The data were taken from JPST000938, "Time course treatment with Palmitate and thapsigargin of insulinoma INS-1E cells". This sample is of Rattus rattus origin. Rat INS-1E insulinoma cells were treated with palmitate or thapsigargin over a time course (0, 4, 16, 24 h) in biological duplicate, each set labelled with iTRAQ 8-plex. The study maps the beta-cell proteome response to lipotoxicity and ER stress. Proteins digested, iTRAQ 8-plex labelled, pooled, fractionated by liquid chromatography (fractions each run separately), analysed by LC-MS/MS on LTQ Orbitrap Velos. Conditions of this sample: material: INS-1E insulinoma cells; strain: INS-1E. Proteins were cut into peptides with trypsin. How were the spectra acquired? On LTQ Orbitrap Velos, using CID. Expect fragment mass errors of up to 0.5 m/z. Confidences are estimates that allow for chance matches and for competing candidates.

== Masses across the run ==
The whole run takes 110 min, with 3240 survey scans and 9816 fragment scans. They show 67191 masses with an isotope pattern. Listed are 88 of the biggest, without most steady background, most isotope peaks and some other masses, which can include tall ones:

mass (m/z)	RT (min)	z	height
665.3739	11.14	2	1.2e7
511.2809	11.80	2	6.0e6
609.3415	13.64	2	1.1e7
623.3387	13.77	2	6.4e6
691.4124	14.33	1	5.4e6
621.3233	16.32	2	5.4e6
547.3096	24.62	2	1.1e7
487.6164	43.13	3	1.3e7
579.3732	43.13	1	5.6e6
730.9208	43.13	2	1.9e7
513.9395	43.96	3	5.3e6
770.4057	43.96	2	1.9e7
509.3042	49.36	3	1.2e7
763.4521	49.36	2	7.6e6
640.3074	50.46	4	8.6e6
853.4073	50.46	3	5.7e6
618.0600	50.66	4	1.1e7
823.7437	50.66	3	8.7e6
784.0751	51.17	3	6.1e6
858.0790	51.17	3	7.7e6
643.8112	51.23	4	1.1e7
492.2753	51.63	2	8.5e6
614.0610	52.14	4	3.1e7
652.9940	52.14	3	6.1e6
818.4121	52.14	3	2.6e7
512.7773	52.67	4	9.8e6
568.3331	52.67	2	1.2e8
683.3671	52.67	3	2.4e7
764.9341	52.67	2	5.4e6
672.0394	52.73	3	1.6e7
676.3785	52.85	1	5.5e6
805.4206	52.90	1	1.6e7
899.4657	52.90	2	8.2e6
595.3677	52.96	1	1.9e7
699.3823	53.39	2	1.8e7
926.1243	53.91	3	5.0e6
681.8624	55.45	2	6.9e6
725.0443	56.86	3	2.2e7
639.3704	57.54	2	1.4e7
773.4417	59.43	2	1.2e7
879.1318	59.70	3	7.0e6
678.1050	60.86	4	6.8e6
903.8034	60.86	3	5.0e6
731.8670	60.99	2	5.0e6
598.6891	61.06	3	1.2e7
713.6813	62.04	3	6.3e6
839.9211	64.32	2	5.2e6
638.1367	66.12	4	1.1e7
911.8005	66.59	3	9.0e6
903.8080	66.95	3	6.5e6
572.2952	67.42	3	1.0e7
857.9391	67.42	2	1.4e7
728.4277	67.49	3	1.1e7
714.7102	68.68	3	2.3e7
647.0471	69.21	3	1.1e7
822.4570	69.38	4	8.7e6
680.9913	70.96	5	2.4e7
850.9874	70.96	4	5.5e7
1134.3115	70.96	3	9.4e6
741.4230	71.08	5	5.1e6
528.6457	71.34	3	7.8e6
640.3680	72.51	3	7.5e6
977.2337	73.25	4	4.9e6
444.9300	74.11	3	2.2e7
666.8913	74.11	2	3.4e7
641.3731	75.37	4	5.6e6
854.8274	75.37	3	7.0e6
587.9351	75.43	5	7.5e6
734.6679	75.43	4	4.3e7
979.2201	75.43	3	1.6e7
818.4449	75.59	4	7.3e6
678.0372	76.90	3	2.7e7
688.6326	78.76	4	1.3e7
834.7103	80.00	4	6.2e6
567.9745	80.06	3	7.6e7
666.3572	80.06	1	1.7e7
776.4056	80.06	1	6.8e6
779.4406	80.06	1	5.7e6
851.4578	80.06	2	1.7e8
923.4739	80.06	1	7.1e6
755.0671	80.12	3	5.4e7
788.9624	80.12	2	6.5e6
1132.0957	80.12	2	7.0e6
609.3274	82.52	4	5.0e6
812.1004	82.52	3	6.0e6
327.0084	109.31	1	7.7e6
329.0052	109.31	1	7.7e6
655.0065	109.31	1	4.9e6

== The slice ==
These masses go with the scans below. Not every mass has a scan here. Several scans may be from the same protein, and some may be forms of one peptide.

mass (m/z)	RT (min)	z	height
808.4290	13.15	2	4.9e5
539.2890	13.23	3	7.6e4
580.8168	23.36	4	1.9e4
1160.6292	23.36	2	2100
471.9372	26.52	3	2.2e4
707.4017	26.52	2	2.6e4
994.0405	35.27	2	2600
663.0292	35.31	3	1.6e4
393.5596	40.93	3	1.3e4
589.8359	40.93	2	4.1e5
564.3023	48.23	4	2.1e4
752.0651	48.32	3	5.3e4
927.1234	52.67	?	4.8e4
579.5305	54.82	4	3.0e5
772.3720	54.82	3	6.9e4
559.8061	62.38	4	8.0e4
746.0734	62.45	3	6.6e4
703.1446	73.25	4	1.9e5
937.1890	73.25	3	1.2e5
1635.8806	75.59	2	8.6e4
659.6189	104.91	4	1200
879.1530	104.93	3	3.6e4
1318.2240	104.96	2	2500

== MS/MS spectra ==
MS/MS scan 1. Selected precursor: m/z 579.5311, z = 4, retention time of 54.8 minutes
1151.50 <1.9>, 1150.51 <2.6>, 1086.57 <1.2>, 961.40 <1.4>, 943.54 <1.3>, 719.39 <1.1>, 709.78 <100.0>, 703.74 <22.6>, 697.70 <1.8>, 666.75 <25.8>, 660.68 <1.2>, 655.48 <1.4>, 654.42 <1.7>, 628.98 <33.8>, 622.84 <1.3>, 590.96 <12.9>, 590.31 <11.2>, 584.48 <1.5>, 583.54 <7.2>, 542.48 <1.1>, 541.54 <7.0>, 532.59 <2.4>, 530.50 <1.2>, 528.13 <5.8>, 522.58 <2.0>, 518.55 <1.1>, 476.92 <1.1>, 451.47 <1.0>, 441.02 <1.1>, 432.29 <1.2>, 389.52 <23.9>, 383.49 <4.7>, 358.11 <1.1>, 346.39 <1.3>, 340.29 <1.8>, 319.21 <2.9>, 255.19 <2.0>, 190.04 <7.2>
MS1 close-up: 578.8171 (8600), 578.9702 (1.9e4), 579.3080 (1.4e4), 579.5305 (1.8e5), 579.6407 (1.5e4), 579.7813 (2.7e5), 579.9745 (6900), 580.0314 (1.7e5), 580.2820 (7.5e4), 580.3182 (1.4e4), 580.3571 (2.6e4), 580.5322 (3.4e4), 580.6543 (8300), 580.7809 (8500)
Leading candidate: [+42.0106]-M[+15.9949]ELDFGHFDERDK[+304.2054]ASR (confidence 0.99)
Protein: Neuronal migration protein doublecortin (Dcx, Q9ESI7, Rattus norvegicus)
Ions assigned:
b1 190.04
b2 319.21
y4++ 383.49
y10+++ 522.58
y11+++ 541.54
y7++ 583.54
y12+++ 590.31
y13+++ 628.98
y14+++ 666.75
y15-H2O+++ or y15-NH3+++ 703.74
b9 1150.51
b9 isotope 1151.50

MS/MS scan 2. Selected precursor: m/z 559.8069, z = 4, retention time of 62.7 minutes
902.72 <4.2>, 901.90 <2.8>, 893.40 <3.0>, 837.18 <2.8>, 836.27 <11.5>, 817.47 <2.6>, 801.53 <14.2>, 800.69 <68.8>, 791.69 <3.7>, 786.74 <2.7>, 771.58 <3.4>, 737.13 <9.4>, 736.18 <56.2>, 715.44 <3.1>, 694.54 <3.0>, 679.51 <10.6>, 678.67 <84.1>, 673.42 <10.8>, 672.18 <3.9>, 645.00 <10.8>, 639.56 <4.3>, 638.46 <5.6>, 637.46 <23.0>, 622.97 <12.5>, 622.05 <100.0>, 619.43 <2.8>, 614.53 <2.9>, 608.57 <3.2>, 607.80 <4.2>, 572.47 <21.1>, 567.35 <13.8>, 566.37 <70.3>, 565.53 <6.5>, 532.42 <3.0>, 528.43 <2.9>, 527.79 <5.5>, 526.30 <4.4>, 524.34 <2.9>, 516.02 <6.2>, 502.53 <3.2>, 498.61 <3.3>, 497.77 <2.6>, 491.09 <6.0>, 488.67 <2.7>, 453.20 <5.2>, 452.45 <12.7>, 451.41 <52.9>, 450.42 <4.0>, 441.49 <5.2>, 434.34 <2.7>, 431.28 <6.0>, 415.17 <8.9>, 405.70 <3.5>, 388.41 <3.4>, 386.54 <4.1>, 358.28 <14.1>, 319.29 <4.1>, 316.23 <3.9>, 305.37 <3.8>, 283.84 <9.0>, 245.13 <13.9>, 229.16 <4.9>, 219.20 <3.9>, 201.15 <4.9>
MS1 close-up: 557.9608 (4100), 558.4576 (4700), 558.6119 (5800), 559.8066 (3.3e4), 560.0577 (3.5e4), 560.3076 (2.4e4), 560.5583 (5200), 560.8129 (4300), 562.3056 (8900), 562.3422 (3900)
Leading candidate: [+304.2054]-VDHVQM[+15.9949]IVLDEADK[+304.2054] (confidence 0.95)
Protein: Probable ATP-dependent RNA helicase DDX6 (Ddx6, D3ZD73, Rattus norvegicus)
Ions assigned:
y2++ 283.84
y1 451.41
y1 isotope 452.45
y2 566.37
y2 isotope 567.35
b7++ 572.47
y3-H2O 619.43
b8++ 622.05
y3 637.46
b9++ 678.67
b10++ 736.18
b11++ 800.69
b12++ 836.27

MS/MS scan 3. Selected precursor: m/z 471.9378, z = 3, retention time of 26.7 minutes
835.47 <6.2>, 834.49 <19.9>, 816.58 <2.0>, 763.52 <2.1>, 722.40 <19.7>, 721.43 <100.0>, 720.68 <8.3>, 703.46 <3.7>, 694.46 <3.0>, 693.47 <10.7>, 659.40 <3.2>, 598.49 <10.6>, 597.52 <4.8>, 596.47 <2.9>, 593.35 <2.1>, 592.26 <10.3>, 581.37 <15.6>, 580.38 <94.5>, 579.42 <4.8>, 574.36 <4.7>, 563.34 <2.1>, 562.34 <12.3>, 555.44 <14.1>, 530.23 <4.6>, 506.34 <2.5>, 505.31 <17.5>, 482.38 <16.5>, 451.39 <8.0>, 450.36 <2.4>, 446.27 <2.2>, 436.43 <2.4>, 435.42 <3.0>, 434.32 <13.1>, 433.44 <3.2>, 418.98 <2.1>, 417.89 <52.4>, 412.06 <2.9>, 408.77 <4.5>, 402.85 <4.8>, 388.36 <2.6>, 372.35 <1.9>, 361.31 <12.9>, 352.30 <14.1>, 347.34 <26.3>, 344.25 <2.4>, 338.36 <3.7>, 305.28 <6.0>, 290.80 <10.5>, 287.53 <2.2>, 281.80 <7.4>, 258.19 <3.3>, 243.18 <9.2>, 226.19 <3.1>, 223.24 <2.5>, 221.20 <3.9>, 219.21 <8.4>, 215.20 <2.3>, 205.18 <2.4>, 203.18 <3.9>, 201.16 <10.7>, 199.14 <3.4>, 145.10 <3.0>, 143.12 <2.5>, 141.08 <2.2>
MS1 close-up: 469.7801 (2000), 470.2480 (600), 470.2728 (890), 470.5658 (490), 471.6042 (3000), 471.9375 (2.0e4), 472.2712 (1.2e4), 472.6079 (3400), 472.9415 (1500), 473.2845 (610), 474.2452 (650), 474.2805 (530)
Leading candidate: [+304.2054]-EASELEK[+304.2054] (confidence 0.99)
Protein: Zinc finger protein 512 (Zfp512, A0A8I6A0X6, Rattus norvegicus)
Ions assigned:
y2++ 290.80
y3++ 347.34
b4-H2O++ 352.30
b4++ 361.31
b5++ 417.89
b1 434.32
b1 isotope 435.42
y1 451.39
b2 505.31
b2 isotope 506.34
y2-H2O 562.34
b3-H2O 574.36
y2 580.38
y2 isotope 581.37
b3 592.26
b3 isotope 593.35
y3 693.47
y3 isotope 694.46
b4 721.43
b4 isotope 722.40
b5 834.49
b5 isotope 835.47

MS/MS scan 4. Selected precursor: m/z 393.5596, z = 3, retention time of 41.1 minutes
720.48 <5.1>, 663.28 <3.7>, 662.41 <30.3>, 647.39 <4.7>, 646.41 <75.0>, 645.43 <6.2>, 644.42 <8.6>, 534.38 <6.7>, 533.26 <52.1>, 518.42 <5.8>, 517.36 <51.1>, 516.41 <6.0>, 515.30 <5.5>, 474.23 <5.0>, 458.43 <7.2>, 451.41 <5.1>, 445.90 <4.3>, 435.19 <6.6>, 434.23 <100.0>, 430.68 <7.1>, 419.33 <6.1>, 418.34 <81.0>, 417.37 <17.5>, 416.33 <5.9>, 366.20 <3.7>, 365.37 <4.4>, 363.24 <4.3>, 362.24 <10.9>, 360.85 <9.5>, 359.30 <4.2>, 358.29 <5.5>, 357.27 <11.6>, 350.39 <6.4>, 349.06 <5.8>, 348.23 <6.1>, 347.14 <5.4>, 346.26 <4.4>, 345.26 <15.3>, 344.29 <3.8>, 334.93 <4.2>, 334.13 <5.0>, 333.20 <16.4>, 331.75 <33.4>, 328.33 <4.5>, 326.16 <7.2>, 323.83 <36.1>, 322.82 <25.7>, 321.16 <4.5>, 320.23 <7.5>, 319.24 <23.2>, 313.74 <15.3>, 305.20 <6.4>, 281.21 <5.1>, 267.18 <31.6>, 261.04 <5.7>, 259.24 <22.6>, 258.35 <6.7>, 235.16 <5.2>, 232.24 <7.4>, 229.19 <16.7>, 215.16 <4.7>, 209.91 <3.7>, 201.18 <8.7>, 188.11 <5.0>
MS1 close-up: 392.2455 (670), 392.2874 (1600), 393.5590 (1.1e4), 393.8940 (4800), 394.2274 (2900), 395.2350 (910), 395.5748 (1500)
Leading candidate: [+304.2054]-LVEVDSGR (confidence 0.99)
Protein: Lamin-B1 (Lmnb1, P70615, Rattus norvegicus)
Ions assigned:
y2-NH3 215.16
y2 232.24
y5++ 267.18
y3 319.24
y6-H2O++ 322.82
y6++ 331.75
b1 418.34
b1 isotope 419.33
y4 434.23
y4 isotope 435.19
b2 517.36
b2 isotope 518.42
y5 533.26
y5 isotope 534.38
b3 646.41
b3 isotope 647.39
y6 662.41
y6 isotope 663.28

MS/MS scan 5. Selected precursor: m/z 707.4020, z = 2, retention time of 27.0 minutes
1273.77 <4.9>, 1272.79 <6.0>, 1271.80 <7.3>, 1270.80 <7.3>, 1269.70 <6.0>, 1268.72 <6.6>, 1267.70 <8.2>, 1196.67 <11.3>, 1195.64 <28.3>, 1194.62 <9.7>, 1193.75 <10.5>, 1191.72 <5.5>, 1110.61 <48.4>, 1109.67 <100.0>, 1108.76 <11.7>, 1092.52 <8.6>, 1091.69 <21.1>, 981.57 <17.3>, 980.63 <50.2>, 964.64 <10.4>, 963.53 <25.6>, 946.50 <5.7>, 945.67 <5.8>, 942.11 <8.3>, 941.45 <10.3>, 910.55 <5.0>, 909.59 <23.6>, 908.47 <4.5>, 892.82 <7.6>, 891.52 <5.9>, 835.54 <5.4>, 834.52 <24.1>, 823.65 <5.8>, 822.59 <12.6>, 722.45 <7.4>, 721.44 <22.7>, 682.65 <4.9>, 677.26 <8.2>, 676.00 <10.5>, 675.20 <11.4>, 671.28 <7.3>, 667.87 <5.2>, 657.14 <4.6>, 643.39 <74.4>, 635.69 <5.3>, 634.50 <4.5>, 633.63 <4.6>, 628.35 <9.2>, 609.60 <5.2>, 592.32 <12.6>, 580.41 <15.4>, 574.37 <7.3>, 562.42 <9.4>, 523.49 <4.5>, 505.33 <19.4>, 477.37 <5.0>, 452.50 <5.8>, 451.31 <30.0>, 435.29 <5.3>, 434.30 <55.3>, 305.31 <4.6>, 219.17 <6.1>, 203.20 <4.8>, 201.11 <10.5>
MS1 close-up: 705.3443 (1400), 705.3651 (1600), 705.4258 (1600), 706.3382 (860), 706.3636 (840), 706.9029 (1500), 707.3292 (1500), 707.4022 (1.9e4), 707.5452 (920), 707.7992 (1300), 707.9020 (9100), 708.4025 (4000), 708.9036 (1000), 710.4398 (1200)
Same neutral mass as scan 3, at another charge and at about the same time. Shared peaks include that scan's b1, b2, b3, b4, b5, y1 and y2.
Leading candidate: [+304.2054]-EASELEK[+304.2054] (confidence 0.99)
Protein: Zinc finger protein 512 (Zfp512, A0A8I6A0X6, Rattus norvegicus)
Ions assigned:
b1 434.30
b1 isotope 435.29
y1 451.31
y1 isotope 452.50
a2 477.37
b2 505.33
y2-H2O 562.42
b3-H2O 574.37
y2 580.41
b3 592.32
b4 721.44
b4 isotope 722.45
y4 822.59
y4 isotope 823.65
b5 834.52
b5 isotope 835.54
y5-H2O 891.52
y5 909.59
y5 isotope 910.55
b6-H2O 945.67
b6 963.53
b6 isotope 964.64
y6 980.63
y6 isotope 981.57

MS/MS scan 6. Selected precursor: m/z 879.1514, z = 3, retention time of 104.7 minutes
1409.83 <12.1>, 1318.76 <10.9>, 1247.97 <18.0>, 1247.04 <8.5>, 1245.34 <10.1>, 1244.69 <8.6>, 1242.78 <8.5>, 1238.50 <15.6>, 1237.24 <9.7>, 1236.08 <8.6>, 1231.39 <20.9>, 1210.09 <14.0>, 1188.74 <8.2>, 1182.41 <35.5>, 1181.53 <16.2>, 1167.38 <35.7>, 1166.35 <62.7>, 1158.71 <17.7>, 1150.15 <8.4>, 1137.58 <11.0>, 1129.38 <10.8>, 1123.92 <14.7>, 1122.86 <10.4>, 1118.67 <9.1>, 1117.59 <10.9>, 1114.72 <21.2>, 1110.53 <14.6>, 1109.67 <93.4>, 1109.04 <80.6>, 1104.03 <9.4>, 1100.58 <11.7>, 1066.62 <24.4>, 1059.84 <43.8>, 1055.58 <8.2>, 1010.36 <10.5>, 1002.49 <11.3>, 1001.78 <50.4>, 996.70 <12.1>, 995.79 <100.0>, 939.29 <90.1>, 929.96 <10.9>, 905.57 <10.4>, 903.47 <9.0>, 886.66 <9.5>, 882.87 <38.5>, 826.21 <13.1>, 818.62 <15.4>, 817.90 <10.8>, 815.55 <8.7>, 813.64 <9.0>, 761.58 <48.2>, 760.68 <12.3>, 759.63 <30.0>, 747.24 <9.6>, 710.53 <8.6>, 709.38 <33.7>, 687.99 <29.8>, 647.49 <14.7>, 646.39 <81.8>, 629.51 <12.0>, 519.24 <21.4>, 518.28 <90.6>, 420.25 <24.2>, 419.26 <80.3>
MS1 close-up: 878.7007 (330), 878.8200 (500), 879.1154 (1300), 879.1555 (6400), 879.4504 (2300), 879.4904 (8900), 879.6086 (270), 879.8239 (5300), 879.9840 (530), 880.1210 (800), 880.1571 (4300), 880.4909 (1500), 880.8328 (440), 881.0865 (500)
Leading candidate: [+304.2054]-QFEPPTLAEGFLEILQVPFR (confidence 0.99)
Protein: Polynucleotide kinase 3'-phosphatase (Pnkp, A0A0G2JUH4, Rattus norvegicus)
Ions assigned:
y3 419.26
y3 isotope 420.25
y4 518.28
y4 isotope 519.24
y5 646.39
y5 isotope 647.49
b10++ 687.99
b3 709.38
b3 isotope 710.53
b11++ 761.58
b12++ 817.90
b13++ 882.87
b5 903.47
b14++ 939.29
b15++ 995.79
y8 1001.78
b16++ 1059.84
b17++ 1109.04
y9 1114.72
b7 1117.59
b7 isotope 1118.67
b8 1188.74
b19++ 1231.39
y10-NH3 1244.69
y11 1318.76

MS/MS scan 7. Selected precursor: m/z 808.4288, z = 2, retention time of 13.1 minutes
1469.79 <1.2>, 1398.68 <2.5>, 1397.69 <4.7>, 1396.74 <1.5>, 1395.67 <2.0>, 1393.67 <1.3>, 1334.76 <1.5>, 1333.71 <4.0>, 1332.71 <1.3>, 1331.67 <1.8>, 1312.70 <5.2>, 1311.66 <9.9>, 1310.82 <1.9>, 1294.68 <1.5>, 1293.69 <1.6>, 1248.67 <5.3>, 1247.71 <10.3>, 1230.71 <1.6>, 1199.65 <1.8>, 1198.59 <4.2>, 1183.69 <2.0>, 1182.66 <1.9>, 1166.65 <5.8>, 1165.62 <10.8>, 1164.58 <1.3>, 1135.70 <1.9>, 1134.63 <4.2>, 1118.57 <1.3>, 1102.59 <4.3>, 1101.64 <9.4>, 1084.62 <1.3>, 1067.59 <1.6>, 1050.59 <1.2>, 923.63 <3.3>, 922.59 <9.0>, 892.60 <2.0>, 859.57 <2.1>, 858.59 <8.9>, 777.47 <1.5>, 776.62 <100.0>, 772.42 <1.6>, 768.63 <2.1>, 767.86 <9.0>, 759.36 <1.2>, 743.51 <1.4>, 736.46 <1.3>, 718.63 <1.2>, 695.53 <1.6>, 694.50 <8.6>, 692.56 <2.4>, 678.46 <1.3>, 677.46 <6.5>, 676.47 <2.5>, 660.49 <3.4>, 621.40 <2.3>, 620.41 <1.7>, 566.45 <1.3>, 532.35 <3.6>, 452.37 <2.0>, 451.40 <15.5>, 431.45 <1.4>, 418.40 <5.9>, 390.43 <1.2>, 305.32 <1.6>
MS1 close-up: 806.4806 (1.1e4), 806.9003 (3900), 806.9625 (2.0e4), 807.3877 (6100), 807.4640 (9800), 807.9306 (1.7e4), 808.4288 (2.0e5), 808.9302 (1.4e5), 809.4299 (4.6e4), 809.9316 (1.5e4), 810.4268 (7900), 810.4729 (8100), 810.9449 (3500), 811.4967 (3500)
Leading candidate: [+304.2054]-LNQM[+15.9949]DQDK[+304.2054] (confidence 0.99)
Protein: DNA replication licensing factor MCM2 (Mcm2, D3ZP96, Rattus norvegicus)
Ions assigned:
b1 418.40
y1 451.40
y1 isotope 452.37
b2 532.35
y2 566.45
b3 660.49
y3-H2O 676.47
y3-NH3 677.46
y3-NH3 isotope 678.46
y3 694.50
y3 isotope 695.53
b5 922.59
b5 isotope 923.63
b6 1050.59
b7 1165.62
b7 isotope 1166.65
y7 1198.59
y7 isotope 1199.65

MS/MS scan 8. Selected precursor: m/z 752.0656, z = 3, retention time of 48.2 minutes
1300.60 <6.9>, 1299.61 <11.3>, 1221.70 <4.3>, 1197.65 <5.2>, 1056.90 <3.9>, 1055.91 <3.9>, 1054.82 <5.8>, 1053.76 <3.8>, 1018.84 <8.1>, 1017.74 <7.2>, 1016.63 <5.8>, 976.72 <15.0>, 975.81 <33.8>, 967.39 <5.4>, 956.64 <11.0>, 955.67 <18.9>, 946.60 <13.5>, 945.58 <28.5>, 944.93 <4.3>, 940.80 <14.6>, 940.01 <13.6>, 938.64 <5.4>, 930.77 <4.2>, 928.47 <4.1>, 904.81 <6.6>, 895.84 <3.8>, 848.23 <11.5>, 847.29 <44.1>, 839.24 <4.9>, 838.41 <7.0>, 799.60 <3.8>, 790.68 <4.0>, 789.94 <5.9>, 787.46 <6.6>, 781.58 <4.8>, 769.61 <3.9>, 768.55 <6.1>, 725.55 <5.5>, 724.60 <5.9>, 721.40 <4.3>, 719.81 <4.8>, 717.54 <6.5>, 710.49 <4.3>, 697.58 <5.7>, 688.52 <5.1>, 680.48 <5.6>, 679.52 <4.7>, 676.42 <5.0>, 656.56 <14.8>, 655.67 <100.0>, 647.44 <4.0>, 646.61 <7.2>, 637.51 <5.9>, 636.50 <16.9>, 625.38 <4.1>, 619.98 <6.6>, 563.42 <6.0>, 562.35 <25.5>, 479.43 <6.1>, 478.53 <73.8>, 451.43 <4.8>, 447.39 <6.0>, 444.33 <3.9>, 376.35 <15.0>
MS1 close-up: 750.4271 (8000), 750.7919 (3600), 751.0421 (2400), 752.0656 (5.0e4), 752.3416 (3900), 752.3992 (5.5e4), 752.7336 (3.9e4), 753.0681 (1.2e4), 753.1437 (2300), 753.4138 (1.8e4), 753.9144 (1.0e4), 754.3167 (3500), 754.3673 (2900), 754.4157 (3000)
Leading candidate: [+304.2054]-AADNGPDAPADGLANRVVAR (confidence 0.90)
Protein: Protein FAM246A-like (LOC120095536, A0A8I6AW96, Rattus norvegicus)
Ions assigned:
b1 376.35
y4 444.33
b2 447.39
y9++ 478.53
b3 562.35
b3 isotope 563.42
y12++ 619.98
y13++ 655.67
b4 676.42
y7-NH3 768.55
y7-NH3 isotope 769.61
y16++ 789.94
y17++ 847.29
b7-NH3 928.47
y9-NH3 938.64
y19++ 940.01
b7 945.58
b7 isotope 946.60
y9 955.67
y9 isotope 956.64
b8 1016.63
y12-NH3 1221.70
b11 1299.61
b11 isotope 1300.60

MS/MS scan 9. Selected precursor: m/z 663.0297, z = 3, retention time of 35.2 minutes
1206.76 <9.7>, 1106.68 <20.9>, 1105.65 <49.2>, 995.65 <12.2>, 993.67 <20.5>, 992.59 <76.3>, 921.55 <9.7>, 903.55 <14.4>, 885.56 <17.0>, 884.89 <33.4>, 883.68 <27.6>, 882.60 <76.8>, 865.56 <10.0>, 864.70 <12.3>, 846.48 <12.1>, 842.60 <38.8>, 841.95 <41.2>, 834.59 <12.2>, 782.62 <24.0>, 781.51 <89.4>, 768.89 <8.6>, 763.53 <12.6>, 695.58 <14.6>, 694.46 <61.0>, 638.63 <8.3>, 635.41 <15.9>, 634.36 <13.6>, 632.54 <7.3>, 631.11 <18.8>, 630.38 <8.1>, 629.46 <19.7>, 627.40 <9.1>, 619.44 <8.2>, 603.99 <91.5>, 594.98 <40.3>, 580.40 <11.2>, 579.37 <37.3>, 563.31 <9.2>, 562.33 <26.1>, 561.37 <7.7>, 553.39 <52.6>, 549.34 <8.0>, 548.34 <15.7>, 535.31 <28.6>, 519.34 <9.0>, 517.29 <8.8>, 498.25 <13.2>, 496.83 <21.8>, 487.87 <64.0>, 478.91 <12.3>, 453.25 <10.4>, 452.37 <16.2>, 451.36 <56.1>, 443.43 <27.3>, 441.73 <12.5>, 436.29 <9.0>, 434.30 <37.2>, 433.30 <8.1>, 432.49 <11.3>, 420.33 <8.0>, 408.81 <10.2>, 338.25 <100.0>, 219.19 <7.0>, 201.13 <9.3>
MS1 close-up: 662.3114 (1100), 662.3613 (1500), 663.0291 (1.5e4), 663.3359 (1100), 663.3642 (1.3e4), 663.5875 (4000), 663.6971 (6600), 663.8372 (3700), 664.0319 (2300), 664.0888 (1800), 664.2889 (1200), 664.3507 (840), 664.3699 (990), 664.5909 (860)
Leading candidate: [+304.2054]-ETPTTSAITSDQK[+304.2054] (confidence 0.99)
Protein: Protein FAM234B (Fam234b, D3ZWJ9, Rattus norvegicus)
Ions assigned:
b1 434.30
y1 451.36
y1 isotope 452.37
b7-H2O++ 487.87
b7++ 496.83
y6++ 498.25
b2-H2O 517.29
b2 535.31
b8++ 553.39
y2-H2O 561.37
y2 579.37
y2 isotope 580.40
b9-H2O++ 594.98
b9++ 603.99
b3 632.54
b10-H2O++ 638.63
y3 694.46
y3 isotope 695.58
b12++ 768.89
y4 781.51
y4 isotope 782.62
b5 834.59
y5 882.60
y5 isotope 883.68
b6-H2O 903.55
b6 921.55
b7 992.59
b7 isotope 993.67
y6 995.65
b8 1105.65
b8 isotope 1106.68
b9 1206.76

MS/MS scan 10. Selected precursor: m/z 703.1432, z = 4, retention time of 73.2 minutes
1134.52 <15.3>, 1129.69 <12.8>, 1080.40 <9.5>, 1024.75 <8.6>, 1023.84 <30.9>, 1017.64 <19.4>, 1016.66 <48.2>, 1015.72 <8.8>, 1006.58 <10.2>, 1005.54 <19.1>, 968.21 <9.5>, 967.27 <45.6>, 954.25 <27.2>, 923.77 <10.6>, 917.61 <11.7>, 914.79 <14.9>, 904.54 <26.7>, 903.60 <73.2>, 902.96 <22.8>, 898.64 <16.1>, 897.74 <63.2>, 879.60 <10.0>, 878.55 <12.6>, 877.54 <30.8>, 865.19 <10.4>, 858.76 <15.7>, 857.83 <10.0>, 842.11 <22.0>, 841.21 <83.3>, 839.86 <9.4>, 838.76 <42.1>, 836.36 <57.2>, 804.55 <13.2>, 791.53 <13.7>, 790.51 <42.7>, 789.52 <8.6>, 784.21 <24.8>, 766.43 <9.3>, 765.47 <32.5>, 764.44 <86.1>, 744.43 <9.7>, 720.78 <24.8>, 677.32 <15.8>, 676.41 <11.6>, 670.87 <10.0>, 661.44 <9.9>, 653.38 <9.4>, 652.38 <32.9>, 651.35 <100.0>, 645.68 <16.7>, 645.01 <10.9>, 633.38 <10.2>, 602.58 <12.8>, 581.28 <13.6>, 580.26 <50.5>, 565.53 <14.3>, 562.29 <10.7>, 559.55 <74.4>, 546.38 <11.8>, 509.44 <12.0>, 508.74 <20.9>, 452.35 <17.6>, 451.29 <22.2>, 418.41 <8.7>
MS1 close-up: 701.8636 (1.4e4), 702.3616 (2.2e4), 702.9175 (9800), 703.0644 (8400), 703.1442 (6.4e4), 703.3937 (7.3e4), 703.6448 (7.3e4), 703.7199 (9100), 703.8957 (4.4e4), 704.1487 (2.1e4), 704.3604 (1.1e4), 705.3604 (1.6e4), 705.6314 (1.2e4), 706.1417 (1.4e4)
Leading candidate: [+304.2054]-LQDELLLNK[+304.2054]EQLLAEM[+15.9949]ER (confidence 0.99)
Protein: RCG54528 (rCG_54528, A6JB13, Rattus norvegicus)
Ions assigned:
b1 418.41
y3 451.29
b2 546.38
y4-H2O 562.29
y4 580.26
y4 isotope 581.28
y5-H2O or a3 633.38
y5 651.35
y5 isotope 652.38
b3 661.44
y6 764.44
y6 isotope 765.47
y10++ 784.21
b4 790.51
b4 isotope 791.53
b9++ 838.76
y11++ 841.21
y7 877.54
y7 isotope 878.55
y12++ 897.74
b5 903.60
b5 isotope 904.54
y13++ 954.25
b11++ 967.27
y8 1005.54
y8 isotope 1006.58
b6 1016.66
b6 isotope 1017.64
b12++ 1023.84
b13++ 1080.40
b7 1129.69
y9 1134.52

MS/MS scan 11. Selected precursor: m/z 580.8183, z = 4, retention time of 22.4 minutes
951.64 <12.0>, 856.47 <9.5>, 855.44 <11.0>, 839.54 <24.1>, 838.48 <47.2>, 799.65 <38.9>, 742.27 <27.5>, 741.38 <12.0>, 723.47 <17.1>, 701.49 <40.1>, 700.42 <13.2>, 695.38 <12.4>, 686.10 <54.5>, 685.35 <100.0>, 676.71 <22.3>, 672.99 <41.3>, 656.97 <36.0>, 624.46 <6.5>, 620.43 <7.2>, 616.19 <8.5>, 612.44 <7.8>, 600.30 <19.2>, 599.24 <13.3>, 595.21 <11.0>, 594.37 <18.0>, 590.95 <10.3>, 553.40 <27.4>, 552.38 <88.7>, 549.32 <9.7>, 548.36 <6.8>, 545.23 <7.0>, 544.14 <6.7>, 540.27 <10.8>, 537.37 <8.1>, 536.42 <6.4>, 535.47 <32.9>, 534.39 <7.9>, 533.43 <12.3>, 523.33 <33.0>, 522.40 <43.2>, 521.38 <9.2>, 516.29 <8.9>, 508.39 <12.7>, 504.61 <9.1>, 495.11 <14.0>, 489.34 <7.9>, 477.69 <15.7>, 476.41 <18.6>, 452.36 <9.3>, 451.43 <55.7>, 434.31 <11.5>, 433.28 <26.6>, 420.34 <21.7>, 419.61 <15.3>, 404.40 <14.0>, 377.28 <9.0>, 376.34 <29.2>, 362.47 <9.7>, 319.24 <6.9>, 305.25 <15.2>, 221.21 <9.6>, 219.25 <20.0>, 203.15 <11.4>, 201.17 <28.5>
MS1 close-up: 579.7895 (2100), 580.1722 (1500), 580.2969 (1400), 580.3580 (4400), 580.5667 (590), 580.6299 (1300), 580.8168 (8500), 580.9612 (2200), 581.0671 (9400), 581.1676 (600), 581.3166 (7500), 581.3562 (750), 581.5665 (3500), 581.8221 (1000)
Leading candidate: [+304.2054]-AM[+15.9949]AEDLGDQDK[+304.2054]AK[+304.2054] (confidence 0.99)
Protein: RNA polymerase-associated protein RTF1 homolog (Rtf1, A0A8I6AGX2, Rattus norvegicus)
Ions assigned:
b1 376.34
b1 isotope 377.28
y1 451.43
y1 isotope 452.36
b6++ 476.41
y2 522.40
y4++ 535.47
b3 594.37
y6++ 656.97
y7++ 685.35
b4 723.47
y8++ 742.27
y9++ 799.65
b5 838.48
b5 isotope 839.54
b6 951.64

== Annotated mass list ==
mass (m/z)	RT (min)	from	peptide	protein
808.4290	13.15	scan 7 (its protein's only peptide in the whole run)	[+304.2054]-LNQM[+15.9949]DQDK[+304.2054]	Mcm2 (rests on one peptide)
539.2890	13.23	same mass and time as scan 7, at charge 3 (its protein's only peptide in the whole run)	[+304.2054]-LNQM[+15.9949]DQDK[+304.2054]	Mcm2 (rests on one peptide)
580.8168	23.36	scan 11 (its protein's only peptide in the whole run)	[+304.2054]-AM[+15.9949]AEDLGDQDK[+304.2054]AK[+304.2054]	Rtf1 (rests on one peptide)
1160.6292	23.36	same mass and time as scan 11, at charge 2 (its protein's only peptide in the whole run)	[+304.2054]-AM[+15.9949]AEDLGDQDK[+304.2054]AK[+304.2054]	Rtf1 (rests on one peptide)
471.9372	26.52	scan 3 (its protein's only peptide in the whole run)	[+304.2054]-EASELEK[+304.2054]	Zfp512 (rests on one peptide)
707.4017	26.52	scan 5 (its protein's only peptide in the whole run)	[+304.2054]-EASELEK[+304.2054]	Zfp512 (rests on one peptide)
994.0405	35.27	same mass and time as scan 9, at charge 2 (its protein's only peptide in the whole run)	[+304.2054]-ETPTTSAITSDQK[+304.2054]	Fam234b (rests on one peptide)
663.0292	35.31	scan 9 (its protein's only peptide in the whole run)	[+304.2054]-ETPTTSAITSDQK[+304.2054]	Fam234b (rests on one peptide)
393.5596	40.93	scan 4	[+304.2054]-LVEVDSGR	Lmnb1
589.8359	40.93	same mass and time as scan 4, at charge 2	[+304.2054]-LVEVDSGR	Lmnb1
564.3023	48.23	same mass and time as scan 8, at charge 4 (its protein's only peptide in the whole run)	[+304.2054]-AADNGPDAPADGLANRVVAR	Protein FAM246A-like (A0A8I6AW96) (rests on one peptide)
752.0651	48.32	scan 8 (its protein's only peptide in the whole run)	[+304.2054]-AADNGPDAPADGLANRVVAR	Protein FAM246A-like (A0A8I6AW96) (rests on one peptide)
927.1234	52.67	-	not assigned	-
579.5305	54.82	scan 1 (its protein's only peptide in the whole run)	[+42.0106]-M[+15.9949]ELDFGHFDERDK[+304.2054]ASR	Dcx (rests on one peptide)
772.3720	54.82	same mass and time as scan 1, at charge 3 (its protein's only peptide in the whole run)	[+42.0106]-M[+15.9949]ELDFGHFDERDK[+304.2054]ASR	Dcx (rests on one peptide)
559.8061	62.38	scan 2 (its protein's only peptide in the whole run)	[+304.2054]-VDHVQM[+15.9949]IVLDEADK[+304.2054]	Ddx6 (rests on one peptide)
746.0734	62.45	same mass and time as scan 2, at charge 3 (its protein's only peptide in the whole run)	[+304.2054]-VDHVQM[+15.9949]IVLDEADK[+304.2054]	Ddx6 (rests on one peptide)
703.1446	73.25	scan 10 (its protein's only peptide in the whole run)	[+304.2054]-LQDELLLNK[+304.2054]EQLLAEM[+15.9949]ER	RCG54528 (A6JB13) (rests on one peptide)
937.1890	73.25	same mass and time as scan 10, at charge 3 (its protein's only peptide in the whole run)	[+304.2054]-LQDELLLNK[+304.2054]EQLLAEM[+15.9949]ER	RCG54528 (A6JB13) (rests on one peptide)
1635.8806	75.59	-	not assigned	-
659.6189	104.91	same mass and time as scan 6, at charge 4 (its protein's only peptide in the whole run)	[+304.2054]-QFEPPTLAEGFLEILQVPFR	Pnkp (rests on one peptide)
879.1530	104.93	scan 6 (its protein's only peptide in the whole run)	[+304.2054]-QFEPPTLAEGFLEILQVPFR	Pnkp (rests on one peptide)
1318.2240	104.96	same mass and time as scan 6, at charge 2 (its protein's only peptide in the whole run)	[+304.2054]-QFEPPTLAEGFLEILQVPFR	Pnkp (rests on one peptide)